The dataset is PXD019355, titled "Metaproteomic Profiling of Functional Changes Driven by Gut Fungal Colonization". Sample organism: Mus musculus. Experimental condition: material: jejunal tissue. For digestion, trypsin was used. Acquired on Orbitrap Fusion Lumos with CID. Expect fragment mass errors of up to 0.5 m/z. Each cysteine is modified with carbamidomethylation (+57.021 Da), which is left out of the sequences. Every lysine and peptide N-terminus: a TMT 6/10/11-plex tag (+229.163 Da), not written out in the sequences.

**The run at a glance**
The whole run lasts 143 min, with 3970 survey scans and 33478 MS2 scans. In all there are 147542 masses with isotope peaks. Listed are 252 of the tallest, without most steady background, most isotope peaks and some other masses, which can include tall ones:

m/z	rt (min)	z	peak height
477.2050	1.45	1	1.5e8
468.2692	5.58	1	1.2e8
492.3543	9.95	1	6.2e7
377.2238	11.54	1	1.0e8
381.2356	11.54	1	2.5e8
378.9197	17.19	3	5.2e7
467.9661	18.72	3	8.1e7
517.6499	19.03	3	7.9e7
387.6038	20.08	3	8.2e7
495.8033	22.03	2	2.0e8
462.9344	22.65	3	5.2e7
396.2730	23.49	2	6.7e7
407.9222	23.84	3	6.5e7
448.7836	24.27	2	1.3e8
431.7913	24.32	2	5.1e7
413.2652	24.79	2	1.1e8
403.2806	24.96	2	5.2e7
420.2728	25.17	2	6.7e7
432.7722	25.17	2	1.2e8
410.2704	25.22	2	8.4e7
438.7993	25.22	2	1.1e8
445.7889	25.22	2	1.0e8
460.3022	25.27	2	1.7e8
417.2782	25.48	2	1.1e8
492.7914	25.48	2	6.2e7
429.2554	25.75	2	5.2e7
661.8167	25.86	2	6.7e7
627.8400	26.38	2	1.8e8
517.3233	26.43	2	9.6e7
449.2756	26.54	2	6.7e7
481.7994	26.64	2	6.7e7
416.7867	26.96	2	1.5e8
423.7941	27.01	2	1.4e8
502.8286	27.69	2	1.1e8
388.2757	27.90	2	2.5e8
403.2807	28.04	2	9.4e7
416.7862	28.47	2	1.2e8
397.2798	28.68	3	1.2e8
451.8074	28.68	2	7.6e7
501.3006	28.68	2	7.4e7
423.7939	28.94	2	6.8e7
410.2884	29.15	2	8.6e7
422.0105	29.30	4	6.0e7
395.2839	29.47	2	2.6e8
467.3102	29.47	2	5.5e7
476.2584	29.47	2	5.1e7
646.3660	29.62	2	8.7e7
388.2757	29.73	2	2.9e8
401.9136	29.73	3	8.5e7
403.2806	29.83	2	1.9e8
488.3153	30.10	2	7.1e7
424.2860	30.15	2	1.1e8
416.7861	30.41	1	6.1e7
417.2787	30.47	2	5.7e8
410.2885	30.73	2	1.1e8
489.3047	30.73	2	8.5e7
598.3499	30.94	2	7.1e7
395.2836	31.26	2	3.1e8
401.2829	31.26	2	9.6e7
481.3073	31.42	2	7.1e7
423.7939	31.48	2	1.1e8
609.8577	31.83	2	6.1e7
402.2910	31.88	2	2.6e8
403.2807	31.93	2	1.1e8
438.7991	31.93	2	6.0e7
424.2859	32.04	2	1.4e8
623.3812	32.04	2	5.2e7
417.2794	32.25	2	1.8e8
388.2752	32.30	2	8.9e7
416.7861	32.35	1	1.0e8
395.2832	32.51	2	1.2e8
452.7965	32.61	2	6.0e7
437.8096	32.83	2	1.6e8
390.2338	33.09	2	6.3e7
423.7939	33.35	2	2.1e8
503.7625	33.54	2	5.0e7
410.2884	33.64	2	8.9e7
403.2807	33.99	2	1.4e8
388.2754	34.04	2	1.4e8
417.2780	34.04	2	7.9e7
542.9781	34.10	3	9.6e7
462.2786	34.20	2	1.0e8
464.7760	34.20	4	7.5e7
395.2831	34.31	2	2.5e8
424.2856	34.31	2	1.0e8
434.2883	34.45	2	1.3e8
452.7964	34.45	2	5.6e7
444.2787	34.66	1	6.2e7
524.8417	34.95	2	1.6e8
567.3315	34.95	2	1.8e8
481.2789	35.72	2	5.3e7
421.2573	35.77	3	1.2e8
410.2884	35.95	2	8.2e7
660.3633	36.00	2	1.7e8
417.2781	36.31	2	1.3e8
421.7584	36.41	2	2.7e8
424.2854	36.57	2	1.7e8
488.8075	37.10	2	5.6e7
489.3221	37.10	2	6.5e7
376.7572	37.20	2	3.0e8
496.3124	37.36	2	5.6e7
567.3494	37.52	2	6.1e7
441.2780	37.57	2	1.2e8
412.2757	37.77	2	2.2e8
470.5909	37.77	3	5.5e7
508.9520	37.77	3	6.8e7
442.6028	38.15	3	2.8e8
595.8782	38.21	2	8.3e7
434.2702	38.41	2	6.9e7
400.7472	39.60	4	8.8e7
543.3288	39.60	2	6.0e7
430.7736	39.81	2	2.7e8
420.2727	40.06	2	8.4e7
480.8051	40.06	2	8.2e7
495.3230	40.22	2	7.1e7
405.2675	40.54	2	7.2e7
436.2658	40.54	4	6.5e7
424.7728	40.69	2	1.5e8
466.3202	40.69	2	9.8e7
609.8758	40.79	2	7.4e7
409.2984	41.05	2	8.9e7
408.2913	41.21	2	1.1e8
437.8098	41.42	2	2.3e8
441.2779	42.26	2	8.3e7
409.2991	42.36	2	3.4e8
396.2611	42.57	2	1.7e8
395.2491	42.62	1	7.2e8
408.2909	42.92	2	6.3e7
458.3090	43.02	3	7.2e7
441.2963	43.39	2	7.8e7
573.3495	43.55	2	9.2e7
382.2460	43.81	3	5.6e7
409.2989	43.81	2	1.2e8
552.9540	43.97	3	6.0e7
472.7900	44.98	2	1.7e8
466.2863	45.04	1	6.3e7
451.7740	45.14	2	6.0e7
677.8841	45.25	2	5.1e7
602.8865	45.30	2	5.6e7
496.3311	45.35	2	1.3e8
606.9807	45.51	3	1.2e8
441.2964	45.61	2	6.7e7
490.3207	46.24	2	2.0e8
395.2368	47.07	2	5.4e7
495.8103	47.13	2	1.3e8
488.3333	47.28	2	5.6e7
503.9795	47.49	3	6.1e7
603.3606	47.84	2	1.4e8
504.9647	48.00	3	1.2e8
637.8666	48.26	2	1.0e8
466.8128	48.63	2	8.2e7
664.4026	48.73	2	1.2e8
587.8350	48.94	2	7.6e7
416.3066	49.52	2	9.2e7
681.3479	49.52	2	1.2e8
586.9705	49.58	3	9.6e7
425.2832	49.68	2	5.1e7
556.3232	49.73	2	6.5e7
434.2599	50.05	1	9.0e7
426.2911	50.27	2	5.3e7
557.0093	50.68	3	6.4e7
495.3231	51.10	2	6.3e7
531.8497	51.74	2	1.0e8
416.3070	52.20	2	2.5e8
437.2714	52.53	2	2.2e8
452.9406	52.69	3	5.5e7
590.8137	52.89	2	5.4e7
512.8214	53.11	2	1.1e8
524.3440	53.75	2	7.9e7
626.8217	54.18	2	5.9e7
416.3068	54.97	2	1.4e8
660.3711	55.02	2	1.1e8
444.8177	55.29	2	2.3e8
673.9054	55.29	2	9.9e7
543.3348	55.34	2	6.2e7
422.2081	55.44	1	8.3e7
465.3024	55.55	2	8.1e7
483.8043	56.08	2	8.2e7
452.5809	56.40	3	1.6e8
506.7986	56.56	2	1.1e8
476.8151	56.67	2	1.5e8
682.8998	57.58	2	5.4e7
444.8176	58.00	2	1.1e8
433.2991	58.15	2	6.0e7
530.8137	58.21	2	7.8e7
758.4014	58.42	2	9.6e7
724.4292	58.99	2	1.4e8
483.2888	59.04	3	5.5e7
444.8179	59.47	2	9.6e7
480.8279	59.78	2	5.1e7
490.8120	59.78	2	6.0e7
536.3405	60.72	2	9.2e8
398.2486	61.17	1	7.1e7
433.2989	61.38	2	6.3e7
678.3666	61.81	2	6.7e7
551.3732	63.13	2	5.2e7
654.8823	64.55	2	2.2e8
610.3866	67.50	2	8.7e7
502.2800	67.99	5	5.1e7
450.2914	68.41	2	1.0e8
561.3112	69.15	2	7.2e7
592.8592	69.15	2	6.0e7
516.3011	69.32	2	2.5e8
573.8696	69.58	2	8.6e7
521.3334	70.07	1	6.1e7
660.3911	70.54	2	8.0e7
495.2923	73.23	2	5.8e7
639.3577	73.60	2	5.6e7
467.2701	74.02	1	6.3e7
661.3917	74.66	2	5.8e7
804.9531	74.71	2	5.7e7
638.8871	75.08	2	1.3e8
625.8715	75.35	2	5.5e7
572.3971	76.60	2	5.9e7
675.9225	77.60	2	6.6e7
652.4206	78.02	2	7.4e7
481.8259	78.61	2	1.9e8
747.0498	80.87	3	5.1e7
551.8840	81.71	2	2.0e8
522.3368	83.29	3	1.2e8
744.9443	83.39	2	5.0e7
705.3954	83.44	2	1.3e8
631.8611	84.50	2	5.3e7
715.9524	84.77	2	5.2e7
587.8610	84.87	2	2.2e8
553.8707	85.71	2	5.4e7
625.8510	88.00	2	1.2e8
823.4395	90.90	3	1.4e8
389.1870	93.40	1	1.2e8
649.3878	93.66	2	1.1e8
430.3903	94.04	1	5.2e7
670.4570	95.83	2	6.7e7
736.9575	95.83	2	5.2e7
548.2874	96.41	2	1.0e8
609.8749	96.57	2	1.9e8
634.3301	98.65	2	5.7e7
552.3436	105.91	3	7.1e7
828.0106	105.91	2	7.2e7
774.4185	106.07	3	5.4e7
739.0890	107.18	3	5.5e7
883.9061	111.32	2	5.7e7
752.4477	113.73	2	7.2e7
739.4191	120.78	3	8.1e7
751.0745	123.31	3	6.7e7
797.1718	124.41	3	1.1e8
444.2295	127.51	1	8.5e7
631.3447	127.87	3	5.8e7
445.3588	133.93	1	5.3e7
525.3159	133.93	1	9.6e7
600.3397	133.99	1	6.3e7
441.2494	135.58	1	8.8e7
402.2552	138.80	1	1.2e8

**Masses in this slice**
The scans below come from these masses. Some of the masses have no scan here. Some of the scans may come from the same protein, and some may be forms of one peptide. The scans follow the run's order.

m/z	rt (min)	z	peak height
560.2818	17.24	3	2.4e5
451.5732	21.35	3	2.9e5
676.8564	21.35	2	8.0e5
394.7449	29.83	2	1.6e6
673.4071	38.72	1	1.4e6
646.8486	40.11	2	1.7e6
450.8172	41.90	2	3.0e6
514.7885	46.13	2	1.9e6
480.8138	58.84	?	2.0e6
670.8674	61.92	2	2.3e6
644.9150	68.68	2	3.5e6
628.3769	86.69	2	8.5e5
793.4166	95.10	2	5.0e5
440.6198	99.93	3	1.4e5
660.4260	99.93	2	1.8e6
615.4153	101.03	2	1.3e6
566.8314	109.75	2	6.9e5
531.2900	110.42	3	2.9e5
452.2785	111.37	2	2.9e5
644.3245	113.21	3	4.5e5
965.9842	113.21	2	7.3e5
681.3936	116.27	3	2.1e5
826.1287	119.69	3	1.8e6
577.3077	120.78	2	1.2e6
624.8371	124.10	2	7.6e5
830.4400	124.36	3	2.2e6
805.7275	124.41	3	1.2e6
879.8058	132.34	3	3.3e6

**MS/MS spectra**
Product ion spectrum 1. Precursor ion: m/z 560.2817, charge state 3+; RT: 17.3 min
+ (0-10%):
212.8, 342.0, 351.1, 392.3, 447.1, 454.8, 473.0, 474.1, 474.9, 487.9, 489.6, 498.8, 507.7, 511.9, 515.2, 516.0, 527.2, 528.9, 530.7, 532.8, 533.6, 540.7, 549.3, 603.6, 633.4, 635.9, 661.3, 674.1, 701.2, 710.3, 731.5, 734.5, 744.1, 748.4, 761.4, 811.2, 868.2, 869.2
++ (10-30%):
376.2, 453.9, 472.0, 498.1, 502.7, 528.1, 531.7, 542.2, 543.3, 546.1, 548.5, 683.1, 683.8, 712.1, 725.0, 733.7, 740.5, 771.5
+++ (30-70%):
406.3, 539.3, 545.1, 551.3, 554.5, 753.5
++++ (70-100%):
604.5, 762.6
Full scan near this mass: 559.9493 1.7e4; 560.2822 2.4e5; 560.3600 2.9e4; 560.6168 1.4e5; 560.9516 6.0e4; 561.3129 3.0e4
Ion assignments: 472.0 y5, 406.3 b6^2+, 498.1 b8^2+, 604.5 b10^2+, 683.8 b12^2+, 762.6 b14^2+, 725.0 b13-H2O^2+, 753.5 b14-H2O^2+, 554.5 p-H2O^3+, 473.0 y5 isotope
Interpretation: RPGAAEPSPDGTTGH
ID confidence: 0.98

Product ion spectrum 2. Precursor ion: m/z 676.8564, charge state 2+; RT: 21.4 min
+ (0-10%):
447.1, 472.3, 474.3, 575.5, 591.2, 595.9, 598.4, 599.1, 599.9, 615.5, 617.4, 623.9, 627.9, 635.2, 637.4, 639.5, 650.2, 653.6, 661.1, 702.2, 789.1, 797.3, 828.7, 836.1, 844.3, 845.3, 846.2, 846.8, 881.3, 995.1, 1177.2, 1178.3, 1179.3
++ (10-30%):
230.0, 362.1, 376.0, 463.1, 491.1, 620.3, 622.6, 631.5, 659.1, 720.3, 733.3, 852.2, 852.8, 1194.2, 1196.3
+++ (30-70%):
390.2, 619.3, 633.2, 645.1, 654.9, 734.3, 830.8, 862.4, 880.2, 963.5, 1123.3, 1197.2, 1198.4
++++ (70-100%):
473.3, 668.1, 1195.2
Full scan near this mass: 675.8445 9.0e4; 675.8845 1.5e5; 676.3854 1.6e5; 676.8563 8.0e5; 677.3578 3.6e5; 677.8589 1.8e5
Ion assignments: 473.3 y2, 633.2 y3, 734.3 y4, 862.4 y5, 963.5 y6, 390.2 b1, 491.1 b2, 619.3 b3, 720.3 b4, 880.2 b5, 844.3 y5-H2O, 845.3 y5-NH3, 702.2 b4-H2O, 362.1 a1, 463.1 a2, 591.2 a3, 668.1 p-H2O^2+, 474.3 y2 isotope, 620.3 b3 isotope, 881.3 b5 isotope
Interpretation: CTQTCPK
ID confidence: 0.99

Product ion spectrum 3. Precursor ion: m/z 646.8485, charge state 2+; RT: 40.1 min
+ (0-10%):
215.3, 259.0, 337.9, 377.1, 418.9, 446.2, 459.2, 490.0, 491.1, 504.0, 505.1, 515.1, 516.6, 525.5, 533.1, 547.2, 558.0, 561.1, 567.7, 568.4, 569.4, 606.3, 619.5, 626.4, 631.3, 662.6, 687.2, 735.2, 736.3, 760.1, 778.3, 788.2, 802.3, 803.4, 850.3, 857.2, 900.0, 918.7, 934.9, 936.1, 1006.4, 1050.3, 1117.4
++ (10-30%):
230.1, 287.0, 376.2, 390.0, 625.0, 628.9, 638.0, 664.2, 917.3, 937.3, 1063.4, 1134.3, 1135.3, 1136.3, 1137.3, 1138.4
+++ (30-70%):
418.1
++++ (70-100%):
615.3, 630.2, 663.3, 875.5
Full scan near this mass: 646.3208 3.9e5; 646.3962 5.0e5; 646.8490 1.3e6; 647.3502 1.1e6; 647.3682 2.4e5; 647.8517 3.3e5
Ion assignments: 376.2 y1, 606.3 y3, 663.3 y4, 778.3 y5, 875.5 y6, 1006.4 y7, 287.0 b1, 418.1 b2, 515.1 b3, 630.2 b4, 687.2 b5, 788.2 b6, 917.3 b7, 259.0 a1, 390.0 a2 or y5^2+, 638.0 p-H2O^2+, 377.1 y1 isotope, 418.9 b2 isotope, 631.3 b4 isotope, 664.2 y4 isotope
Interpretation: GMPDGTEK
ID confidence: 0.99

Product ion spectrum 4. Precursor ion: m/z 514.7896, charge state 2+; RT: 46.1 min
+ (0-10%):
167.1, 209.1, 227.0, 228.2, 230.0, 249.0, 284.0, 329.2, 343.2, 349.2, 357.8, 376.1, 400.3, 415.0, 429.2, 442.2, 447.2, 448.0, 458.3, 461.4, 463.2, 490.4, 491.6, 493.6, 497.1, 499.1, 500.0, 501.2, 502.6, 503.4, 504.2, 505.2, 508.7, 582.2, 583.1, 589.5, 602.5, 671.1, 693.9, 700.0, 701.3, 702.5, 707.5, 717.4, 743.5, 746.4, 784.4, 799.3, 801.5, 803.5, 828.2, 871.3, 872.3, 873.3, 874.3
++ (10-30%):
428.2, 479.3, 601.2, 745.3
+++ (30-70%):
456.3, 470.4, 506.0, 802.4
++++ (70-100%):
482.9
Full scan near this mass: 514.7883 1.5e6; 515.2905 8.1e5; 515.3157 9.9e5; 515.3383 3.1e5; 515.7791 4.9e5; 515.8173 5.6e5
Ion assignments: 227.0 y2, 284.0 y3, 447.2 y4, 504.2 y5, 601.2 y6, 329.2 b1, 428.2 b2, 745.3 b5, 802.4 b6, 470.4 b7^2+, 784.4 b6-H2O, 717.4 a5, 506.0 p-H2O^2+, 429.2 b2 isotope, 505.2 y5 isotope, 746.4 b5 isotope, 803.5 b6 isotope
Interpretation: VVPGYGHA
ID confidence: 0.99

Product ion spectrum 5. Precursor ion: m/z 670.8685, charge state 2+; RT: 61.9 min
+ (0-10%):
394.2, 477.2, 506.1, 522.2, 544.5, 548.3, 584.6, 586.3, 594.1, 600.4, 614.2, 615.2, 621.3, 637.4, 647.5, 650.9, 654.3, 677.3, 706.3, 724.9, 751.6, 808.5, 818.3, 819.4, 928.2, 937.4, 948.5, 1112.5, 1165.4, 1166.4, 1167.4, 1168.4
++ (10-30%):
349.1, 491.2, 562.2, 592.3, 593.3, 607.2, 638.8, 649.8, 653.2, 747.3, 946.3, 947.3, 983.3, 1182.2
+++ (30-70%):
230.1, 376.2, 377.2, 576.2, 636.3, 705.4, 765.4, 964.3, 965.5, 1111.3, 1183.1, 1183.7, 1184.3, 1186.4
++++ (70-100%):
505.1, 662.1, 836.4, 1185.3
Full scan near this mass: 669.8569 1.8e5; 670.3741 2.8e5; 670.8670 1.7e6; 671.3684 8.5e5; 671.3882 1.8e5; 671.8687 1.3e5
Ion assignments: 376.2 y1, 636.3 y3, 765.4 y4, 836.4 y5, 964.3 y6, 576.2 b3, 705.4 b4, 965.5 b6, 747.3 y4-H2O, 349.1 a1, 477.2 a2, 548.3 a3, 677.3 a4, 937.4 a6, 505.1 y2 or b2, 947.3 b6-H2O or y6-NH3, 662.1 p-H2O^2+, 637.4 y3 isotope, 706.3 b4 isotope
Interpretation: FQAEMEK
ID confidence: 0.99

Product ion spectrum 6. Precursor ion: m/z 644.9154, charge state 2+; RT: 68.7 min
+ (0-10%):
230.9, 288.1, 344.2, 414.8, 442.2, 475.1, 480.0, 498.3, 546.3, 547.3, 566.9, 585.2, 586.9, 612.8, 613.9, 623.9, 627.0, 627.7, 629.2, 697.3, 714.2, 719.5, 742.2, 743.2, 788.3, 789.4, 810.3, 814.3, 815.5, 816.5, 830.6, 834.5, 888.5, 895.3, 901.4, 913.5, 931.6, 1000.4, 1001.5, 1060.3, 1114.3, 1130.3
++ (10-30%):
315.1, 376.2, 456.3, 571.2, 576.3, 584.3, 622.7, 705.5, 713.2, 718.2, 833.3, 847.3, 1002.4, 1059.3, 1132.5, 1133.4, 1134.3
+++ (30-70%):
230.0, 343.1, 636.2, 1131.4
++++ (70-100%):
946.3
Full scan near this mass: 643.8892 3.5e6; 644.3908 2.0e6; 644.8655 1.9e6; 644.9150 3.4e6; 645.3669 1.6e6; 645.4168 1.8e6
Ion assignments: 376.2 y1, 576.3 y3, 705.5 y4, 833.3 y5, 946.3 y6, 343.1 b1, 456.3 b2, 584.3 b3, 713.2 b4, 814.3 b5, 913.5 b6, 315.1 a1, 636.2 p-H2O^2+, 585.2 b3 isotope, 714.2 b4 isotope
Interpretation: ILQETVK
ID confidence: 0.99

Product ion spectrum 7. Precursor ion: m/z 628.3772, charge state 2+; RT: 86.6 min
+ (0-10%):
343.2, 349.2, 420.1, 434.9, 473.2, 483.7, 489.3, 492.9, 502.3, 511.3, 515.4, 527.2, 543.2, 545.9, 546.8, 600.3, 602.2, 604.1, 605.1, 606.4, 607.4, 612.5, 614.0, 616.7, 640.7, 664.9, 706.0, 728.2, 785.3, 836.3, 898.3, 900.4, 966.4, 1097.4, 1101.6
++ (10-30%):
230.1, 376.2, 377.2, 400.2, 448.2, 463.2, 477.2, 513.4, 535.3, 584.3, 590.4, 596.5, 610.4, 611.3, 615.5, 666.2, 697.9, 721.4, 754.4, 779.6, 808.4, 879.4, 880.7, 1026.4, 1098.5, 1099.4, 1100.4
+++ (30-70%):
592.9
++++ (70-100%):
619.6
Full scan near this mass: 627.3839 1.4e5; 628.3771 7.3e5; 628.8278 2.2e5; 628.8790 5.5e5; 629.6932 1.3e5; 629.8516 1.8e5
Ion assignments: 376.2 y1, 477.2 y2, 590.4 y3, 721.4 y4, 808.4 y5, 879.4 y6, 377.2 b1, 448.2 b2, 535.3 b3, 666.2 b4, 349.2 a1, 420.1 a2, 619.6 p-H2O^2+
Interpretation: FASMLTK
ID confidence: 0.99

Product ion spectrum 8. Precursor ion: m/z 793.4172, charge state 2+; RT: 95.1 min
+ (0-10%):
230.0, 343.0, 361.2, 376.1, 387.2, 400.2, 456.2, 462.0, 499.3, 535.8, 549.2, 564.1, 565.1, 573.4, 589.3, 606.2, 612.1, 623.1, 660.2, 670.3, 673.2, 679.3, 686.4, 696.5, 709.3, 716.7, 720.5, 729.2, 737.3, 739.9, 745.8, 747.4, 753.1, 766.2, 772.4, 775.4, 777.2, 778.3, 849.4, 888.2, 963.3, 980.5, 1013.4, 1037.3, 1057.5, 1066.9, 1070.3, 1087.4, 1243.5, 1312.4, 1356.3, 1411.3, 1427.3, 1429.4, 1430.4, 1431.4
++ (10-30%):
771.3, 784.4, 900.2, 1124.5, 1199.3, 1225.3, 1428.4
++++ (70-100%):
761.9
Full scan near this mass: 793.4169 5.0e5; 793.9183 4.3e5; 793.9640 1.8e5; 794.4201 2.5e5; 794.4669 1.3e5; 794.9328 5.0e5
Ion assignments: 387.2 y3, 573.4 y5, 686.4 y6, 849.4 y7, 980.5 y8, 1037.3 y9, 1124.5 y10, 1225.3 y11, 361.2 b1, 462.0 b2, 549.2 b3, 606.2 b4, 737.3 b5, 900.2 b6, 1013.4 b7, 1070.3 b8, 1199.3 b9, 1312.4 b10, 499.3 y4-NH3, 709.3 a5, 784.4 p-H2O^2+
Interpretation: MTSGMYLGEIVR
ID confidence: 0.99

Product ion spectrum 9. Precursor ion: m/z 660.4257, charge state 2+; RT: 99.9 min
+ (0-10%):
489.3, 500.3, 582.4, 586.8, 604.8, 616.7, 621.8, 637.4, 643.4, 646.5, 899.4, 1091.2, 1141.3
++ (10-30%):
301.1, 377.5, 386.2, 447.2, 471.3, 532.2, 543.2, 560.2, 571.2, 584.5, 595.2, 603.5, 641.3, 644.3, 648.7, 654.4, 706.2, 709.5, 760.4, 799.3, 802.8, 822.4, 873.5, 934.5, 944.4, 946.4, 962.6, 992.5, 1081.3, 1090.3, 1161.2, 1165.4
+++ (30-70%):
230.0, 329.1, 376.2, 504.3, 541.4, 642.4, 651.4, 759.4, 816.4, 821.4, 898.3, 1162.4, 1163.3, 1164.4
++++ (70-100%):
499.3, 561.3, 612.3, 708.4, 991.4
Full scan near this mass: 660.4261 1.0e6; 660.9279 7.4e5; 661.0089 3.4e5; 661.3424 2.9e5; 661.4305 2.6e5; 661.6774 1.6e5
Ion assignments: 376.2 y1, 447.2 y2, 504.3 y3, 561.3 y4, 708.4 y5, 821.4 y6, 934.5 y7, 991.4 y8, 329.1 b1, 386.2 b2, 499.3 b3, 612.3 b4, 759.4 b5, 816.4 b6, 873.5 b7, 944.4 b8, 301.1 a1, 471.3 a3, 651.4 p-H2O^2+, 500.3 b3 isotope, 709.5 y5 isotope, 760.4 b5 isotope, 822.4 y6 isotope, 992.5 y8 isotope
Interpretation: VGLLFGGAK
ID confidence: 0.99

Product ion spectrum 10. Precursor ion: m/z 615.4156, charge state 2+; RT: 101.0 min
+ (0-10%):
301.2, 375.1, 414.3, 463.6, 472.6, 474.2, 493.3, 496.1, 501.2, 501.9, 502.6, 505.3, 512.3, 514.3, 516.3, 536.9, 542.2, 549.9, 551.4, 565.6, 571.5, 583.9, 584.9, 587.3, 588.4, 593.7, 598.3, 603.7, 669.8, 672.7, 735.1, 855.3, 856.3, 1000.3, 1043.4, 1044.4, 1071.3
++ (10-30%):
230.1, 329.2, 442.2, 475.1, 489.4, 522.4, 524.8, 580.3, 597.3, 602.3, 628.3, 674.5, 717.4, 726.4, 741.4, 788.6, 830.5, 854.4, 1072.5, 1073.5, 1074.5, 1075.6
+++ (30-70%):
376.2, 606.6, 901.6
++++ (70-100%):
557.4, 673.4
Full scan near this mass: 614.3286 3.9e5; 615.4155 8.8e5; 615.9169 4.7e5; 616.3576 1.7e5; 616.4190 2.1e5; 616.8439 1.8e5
Ion assignments: 376.2 y1, 489.4 y2, 602.3 y3, 673.4 y4, 788.6 y5, 901.6 y6, 329.2 b1, 442.2 b2, 557.4 b3, 628.3 b4, 741.4 b5, 854.4 b6, 301.2 a1, 414.3 a2, 606.6 p-H2O^2+, 674.5 y4 isotope, 855.3 b6 isotope
Interpretation: VLDALIK
ID confidence: 0.99

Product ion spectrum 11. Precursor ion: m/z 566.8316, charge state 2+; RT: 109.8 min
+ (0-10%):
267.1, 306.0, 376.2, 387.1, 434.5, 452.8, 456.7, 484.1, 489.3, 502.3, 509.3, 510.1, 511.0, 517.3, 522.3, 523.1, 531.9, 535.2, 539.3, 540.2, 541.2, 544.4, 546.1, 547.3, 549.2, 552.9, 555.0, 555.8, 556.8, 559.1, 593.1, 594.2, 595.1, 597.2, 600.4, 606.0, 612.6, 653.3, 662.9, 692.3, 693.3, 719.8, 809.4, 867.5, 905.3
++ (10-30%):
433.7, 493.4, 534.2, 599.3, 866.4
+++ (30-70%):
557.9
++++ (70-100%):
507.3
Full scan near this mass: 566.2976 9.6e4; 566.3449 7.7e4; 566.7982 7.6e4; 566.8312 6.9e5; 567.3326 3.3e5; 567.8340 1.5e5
Ion assignments: 534.2 y5, 599.3 b4, 809.4 b6, 866.4 b7, 557.9 p-H2O^2+, 535.2 y5 isotope, 600.4 b4 isotope, 867.5 b7 isotope
Interpretation: GAQLPLGFT
ID confidence: 0.45
Also possible: something unlisted (confidence 0.55)

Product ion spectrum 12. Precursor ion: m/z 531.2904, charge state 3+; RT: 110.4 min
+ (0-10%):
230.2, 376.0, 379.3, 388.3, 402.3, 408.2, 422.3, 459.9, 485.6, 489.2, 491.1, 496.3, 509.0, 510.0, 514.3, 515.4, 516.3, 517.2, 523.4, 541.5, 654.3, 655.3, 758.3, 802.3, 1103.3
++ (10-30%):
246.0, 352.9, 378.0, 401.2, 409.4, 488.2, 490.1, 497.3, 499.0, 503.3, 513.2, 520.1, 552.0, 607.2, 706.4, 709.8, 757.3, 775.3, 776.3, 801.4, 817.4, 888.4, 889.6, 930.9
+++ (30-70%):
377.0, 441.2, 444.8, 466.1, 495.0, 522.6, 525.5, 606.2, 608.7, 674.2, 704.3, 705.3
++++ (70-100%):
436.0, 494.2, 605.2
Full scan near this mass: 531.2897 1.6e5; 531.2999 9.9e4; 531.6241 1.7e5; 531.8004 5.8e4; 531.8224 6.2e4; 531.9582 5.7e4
Ion assignments: 246.0 y2, 377.0 y3, 490.1 y4, 605.2 y5, 704.3 y6, 352.9 y6^2+, 817.4 y7, 409.4 y7^2+, 459.9 y8^2+, 674.2 b4, 775.3 b5, 888.4 b6, 444.8 b6^2+, 494.2 b7^2+, 552.0 b8^2+, 608.7 b9^2+, 709.8 b11^2+, 757.3 b5-H2O, 517.2 a3, 525.5 p-H2O^3+, 606.2 y5 isotope, 776.3 b5 isotope
Interpretation: LSDETLVDIMAR
ID confidence: 0.99

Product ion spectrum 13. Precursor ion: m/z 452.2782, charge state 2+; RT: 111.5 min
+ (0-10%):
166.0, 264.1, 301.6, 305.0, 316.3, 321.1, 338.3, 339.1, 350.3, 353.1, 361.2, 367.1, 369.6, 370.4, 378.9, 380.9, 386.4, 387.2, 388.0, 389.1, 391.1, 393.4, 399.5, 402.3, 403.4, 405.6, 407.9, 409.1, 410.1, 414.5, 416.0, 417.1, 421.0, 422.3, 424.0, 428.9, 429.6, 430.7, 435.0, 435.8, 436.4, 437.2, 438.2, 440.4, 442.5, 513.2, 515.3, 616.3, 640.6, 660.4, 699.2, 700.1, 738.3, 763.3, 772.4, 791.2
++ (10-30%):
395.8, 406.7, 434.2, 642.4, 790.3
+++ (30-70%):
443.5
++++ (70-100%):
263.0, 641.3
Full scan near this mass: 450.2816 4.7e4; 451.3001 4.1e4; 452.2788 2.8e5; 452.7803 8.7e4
Ion assignments: none made
Interpretation: no peptide assigned

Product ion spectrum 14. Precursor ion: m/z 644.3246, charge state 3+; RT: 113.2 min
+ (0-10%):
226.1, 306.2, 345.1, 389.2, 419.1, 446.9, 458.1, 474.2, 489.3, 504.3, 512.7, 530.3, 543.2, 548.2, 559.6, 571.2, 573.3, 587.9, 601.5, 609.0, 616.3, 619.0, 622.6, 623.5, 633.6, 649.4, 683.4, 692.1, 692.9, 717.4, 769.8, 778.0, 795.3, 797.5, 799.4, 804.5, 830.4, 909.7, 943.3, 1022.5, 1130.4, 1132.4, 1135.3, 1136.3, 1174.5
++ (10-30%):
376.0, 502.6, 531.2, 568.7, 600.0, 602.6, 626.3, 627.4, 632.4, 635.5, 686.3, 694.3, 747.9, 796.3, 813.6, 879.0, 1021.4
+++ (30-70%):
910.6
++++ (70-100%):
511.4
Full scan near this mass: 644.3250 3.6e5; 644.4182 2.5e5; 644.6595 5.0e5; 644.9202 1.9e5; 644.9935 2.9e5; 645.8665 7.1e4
Ion assignments: 306.2 y2, 419.1 y3, 548.2 y4, 649.4 y5, 796.3 y6, 1021.4 y8, 511.4 y8^2+, 474.2 b2, 531.2 b3, 694.3 b4, 795.3 b5, 910.6 b6, 504.3 b7^2+, 813.6 b12^2+, 879.0 b13^2+, 747.9 b11-H2O^2+, 568.7 y9^2+ or b8^2+, 797.5 y6 isotope, 1022.5 y8 isotope
Interpretation: MLGYTDPQFTELMR
ID confidence: 0.99

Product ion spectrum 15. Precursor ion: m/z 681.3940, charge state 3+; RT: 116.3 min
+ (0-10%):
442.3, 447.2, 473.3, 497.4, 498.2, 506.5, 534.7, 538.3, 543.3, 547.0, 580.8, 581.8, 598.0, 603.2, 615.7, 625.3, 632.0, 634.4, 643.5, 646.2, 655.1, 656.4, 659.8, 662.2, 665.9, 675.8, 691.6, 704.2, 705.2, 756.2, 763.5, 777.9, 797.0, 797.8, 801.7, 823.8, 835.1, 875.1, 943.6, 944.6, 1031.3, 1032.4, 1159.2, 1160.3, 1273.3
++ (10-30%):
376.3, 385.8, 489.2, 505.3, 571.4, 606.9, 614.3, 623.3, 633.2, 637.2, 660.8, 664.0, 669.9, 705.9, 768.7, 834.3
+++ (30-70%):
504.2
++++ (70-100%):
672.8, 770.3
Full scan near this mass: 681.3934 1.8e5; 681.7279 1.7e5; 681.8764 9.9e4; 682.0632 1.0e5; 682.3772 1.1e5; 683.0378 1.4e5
Ion assignments: 376.3 y1, 489.2 y2, 637.2 y9^2+, 705.9 y10^2+, 633.2 b5, 770.3 b6, 385.8 b6^2+, 442.3 b7^2+, 656.4 b11^2+, 834.3 b14^2+, 571.4 y8-H2O^2+
Interpretation: AAFGGHLEAVEELLK
ID confidence: 0.85
Also possible: something unlisted (confidence 0.15)

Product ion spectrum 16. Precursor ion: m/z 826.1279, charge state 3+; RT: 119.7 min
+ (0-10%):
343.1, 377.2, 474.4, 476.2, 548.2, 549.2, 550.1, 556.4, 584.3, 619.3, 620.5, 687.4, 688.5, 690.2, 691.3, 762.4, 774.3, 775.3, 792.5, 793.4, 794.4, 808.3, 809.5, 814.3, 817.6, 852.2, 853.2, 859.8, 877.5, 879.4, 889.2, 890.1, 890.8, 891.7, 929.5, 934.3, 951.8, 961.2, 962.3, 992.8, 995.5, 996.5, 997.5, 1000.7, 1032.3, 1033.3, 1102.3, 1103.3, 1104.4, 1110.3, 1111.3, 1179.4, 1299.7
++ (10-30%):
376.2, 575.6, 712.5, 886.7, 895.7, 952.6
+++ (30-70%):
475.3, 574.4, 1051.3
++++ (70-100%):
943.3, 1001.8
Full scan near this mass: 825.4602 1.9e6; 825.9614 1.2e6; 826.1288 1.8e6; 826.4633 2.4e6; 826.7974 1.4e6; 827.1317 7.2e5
Ion assignments: 376.2 y1, 475.3 y2, 574.4 y3, 687.4 y4, 343.1 b1, 584.3 b3, 712.5 b4, 995.5 b7, 794.4 b12^2+, 852.2 b13^2+, 895.7 b14^2+, 951.8 b15^2+, 1001.8 b16^2+, 1051.3 b17^2+, 886.7 b14-H2O^2+, 943.3 b15-H2O^2+, 377.2 y1 isotope, 476.2 y2 isotope, 575.6 y3 isotope, 688.5 y4 isotope, 996.5 b7 isotope
Interpretation: ILQQLGLDSTCEDSIVVK
ID confidence: 0.99

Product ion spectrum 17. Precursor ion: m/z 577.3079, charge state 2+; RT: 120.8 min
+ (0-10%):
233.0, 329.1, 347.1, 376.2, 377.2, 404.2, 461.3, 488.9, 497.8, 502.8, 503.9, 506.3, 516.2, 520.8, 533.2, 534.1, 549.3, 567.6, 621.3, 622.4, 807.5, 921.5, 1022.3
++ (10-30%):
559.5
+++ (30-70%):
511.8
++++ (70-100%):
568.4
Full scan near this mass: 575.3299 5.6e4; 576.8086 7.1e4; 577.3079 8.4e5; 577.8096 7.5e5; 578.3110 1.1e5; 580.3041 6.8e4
Ion assignments: 233.0 y2, 347.1 y3, 533.2 y4, 621.3 b3, 807.5 b4, 921.5 b5, 568.4 p-H2O^2+, 534.1 y4 isotope, 622.4 b3 isotope
Interpretation: DYIWNTL
ID confidence: 0.98

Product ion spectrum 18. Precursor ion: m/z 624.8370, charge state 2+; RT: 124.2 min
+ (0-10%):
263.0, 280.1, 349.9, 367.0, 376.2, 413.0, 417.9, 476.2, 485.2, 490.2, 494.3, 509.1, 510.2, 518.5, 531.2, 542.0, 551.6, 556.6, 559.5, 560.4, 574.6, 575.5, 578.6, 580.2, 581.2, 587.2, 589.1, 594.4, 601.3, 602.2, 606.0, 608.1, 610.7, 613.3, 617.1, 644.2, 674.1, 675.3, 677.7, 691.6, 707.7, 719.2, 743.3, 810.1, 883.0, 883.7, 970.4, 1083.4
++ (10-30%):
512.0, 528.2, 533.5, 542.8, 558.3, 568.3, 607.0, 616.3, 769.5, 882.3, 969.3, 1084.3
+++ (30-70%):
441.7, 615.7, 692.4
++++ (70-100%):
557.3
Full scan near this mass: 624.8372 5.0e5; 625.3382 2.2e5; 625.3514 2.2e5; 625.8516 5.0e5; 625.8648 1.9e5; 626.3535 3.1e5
Ion assignments: 280.1 y2, 367.0 y3, 692.4 y6, 557.3 b3, 769.5 b5, 882.3 b6, 969.3 b7, 1083.4 b8, 263.0 y2-NH3, 675.3 y6-NH3, 615.7 p-H2O^2+, 558.3 b3 isotope, 970.4 b7 isotope
Interpretation: DLVPDLSNF
ID confidence: 0.98

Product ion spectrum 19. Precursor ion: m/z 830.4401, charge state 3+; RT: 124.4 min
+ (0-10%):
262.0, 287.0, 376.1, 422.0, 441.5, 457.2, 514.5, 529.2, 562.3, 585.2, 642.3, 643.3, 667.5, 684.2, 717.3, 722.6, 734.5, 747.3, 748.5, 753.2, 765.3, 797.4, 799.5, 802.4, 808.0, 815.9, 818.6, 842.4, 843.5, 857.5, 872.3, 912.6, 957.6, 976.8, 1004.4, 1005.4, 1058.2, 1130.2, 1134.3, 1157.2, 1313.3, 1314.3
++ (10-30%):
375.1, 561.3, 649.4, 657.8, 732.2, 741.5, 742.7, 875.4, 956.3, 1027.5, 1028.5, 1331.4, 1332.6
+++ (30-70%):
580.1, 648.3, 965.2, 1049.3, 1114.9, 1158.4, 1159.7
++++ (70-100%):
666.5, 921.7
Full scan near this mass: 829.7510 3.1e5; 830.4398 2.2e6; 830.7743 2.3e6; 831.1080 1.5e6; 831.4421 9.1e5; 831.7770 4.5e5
Ion assignments: 262.0 y2, 375.1 y3, 561.3 y4, 648.3 y5, 747.3 y6, 875.4 y7, 1004.4 y8, 666.5 y11^2+, 732.2 y12^2+, 529.2 b2, 642.3 b3, 741.5 b4, 842.4 b5, 1027.5 b7, 514.5 b7^2+, 808.0 b12^2+, 921.7 b14^2+, 965.2 b15^2+, 1058.2 b16^2+, 1114.9 b17^2+, 1158.4 b18^2+, 734.5 b11-H2O^2+, 912.6 b14-H2O^2+, 1049.3 b16-H2O^2+, 657.8 y11-NH3^2+ or y11-H2O^2+, 562.3 y4 isotope, 643.3 b3 isotope, 649.4 y5 isotope, 748.5 y6 isotope, 843.5 b5 isotope, 1005.4 y8 isotope, 1028.5 b7 isotope
Interpretation: WLLVTGQMPTEEQVSWLSR
ID confidence: 0.99

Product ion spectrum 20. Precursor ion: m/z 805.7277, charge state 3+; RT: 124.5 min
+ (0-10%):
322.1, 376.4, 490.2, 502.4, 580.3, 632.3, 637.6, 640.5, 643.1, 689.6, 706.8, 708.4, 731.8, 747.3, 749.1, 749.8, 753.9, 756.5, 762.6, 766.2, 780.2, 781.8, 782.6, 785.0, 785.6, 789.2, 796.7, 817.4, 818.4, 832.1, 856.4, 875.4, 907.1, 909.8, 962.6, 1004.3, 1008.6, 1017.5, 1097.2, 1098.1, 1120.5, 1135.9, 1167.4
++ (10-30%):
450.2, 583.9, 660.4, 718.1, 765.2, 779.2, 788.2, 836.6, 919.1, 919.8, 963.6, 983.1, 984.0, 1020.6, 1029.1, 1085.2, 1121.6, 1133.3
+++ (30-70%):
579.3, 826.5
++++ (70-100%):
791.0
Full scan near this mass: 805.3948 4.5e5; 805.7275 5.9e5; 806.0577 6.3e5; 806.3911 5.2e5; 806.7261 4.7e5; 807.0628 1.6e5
Ion assignments: 490.2 y4, 779.2 y6, 817.4 b6, 583.9 b8^2+, 640.5 b9^2+, 818.4 b12^2+, 1085.2 b16^2+, 1120.5 b17^2+, 875.4 y7-NH3, 780.2 y6 isotope
Interpretation: ETVNGSWYIQDLCEMLAR as its M+1 isotope
ID confidence: 0.65
Also possible: something unlisted (confidence 0.35)

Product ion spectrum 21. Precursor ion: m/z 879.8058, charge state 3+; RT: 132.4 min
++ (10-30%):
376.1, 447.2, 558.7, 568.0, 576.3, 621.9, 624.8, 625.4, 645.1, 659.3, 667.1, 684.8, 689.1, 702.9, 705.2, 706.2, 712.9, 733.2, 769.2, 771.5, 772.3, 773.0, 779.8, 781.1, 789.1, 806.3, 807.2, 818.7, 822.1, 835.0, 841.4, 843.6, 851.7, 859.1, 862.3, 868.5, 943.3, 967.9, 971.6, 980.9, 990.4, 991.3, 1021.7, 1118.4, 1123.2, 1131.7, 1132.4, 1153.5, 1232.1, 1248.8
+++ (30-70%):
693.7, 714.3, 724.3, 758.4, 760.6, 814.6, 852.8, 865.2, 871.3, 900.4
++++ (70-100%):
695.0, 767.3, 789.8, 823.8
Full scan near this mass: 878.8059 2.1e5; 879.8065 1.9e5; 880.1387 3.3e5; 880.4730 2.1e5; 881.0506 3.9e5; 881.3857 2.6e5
Ion assignments: 376.1 y1, 447.2 y2, 576.3 y3, 705.2 y4, 990.4 y7, 1118.4 y8, 806.3 b5, 760.6 b12^2+, 852.8 b14^2+, 1131.7 b19^2+, 695.0 b11-H2O^2+ or y11^2+, 807.2 b5 isotope
Interpretation: NFDSLESLISAIQGDIEEAK
ID confidence: 0.99

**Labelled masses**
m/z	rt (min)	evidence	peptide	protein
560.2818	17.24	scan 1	RPGAAEPSPDGTTGH	Fn1
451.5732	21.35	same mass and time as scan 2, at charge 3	CTQTCPK	Sdhb
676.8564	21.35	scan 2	CTQTCPK	Sdhb
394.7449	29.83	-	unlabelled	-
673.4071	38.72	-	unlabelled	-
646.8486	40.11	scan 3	GMPDGTEK	Hkdc1
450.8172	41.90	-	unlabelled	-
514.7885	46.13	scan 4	VVPGYGHA	Cs
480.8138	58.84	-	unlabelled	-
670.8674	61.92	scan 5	FQAEMEK	Hkdc1
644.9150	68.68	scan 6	ILQETVK	Hkdc1
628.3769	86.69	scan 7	FASMLTK	Casp6
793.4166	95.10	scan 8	MTSGMYLGEIVR	Hkdc1
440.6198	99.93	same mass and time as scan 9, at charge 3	VGLLFGGAK	Hkdc1
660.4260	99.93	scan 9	VGLLFGGAK	Hkdc1
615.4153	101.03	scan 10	VLDALIK	Sdhb
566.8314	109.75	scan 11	GAQLPLGFT (only a guess)	Hkdc1, if the peptide is right
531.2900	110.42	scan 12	LSDETLVDIMAR	Hkdc1
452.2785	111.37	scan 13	unlabelled	-
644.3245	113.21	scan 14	MLGYTDPQFTELMR	Cs
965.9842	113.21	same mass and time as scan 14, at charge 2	MLGYTDPQFTELMR	Cs
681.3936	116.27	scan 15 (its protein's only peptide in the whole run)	AAFGGHLEAVEELLK	Iqank1 (rests on one peptide)
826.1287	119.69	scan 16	ILQQLGLDSTCEDSIVVK	Hkdc1
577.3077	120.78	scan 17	DYIWNTL	Cs
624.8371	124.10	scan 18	DLVPDLSNF	Sdhb
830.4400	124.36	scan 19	WLLVTGQMPTEEQVSWLSR	Cs
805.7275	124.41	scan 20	ETVNGSWYIQDLCEMLAR as its M+1 isotope (uncertain)	Casp6, if the peptide is right
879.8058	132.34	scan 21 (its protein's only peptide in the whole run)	NFDSLESLISAIQGDIEEAK	Rfk (rests on one peptide)

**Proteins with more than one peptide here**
- Scans 2, 10 and 18: 3 peptides of Succinate dehydrogenase [ubiquinone] iron-sulfur subunit, mitochondrial (Sdhb, Q9CQA3). These scans cover residues 74-80, 140-148 and 251-257 of its 282 residues.
- Scans 3, 5, 6, 8, 9, 12 and 16: 7 peptides of Hexokinase HKDC1 (Hkdc1, Q91W97). These scans cover residues 31-49, 316-324, 518-525, 741-752, 800-817 and 871-877 of its 915 residues. Scan 11 may belong here too.
- Scans 4, 14, 17 and 19: 4 peptides of Citrate synthase, mitochondrial (Cs, Q9CZU6). These scans cover residues 121-139, 243-256, 330-336 and 341-348 of its 464 residues.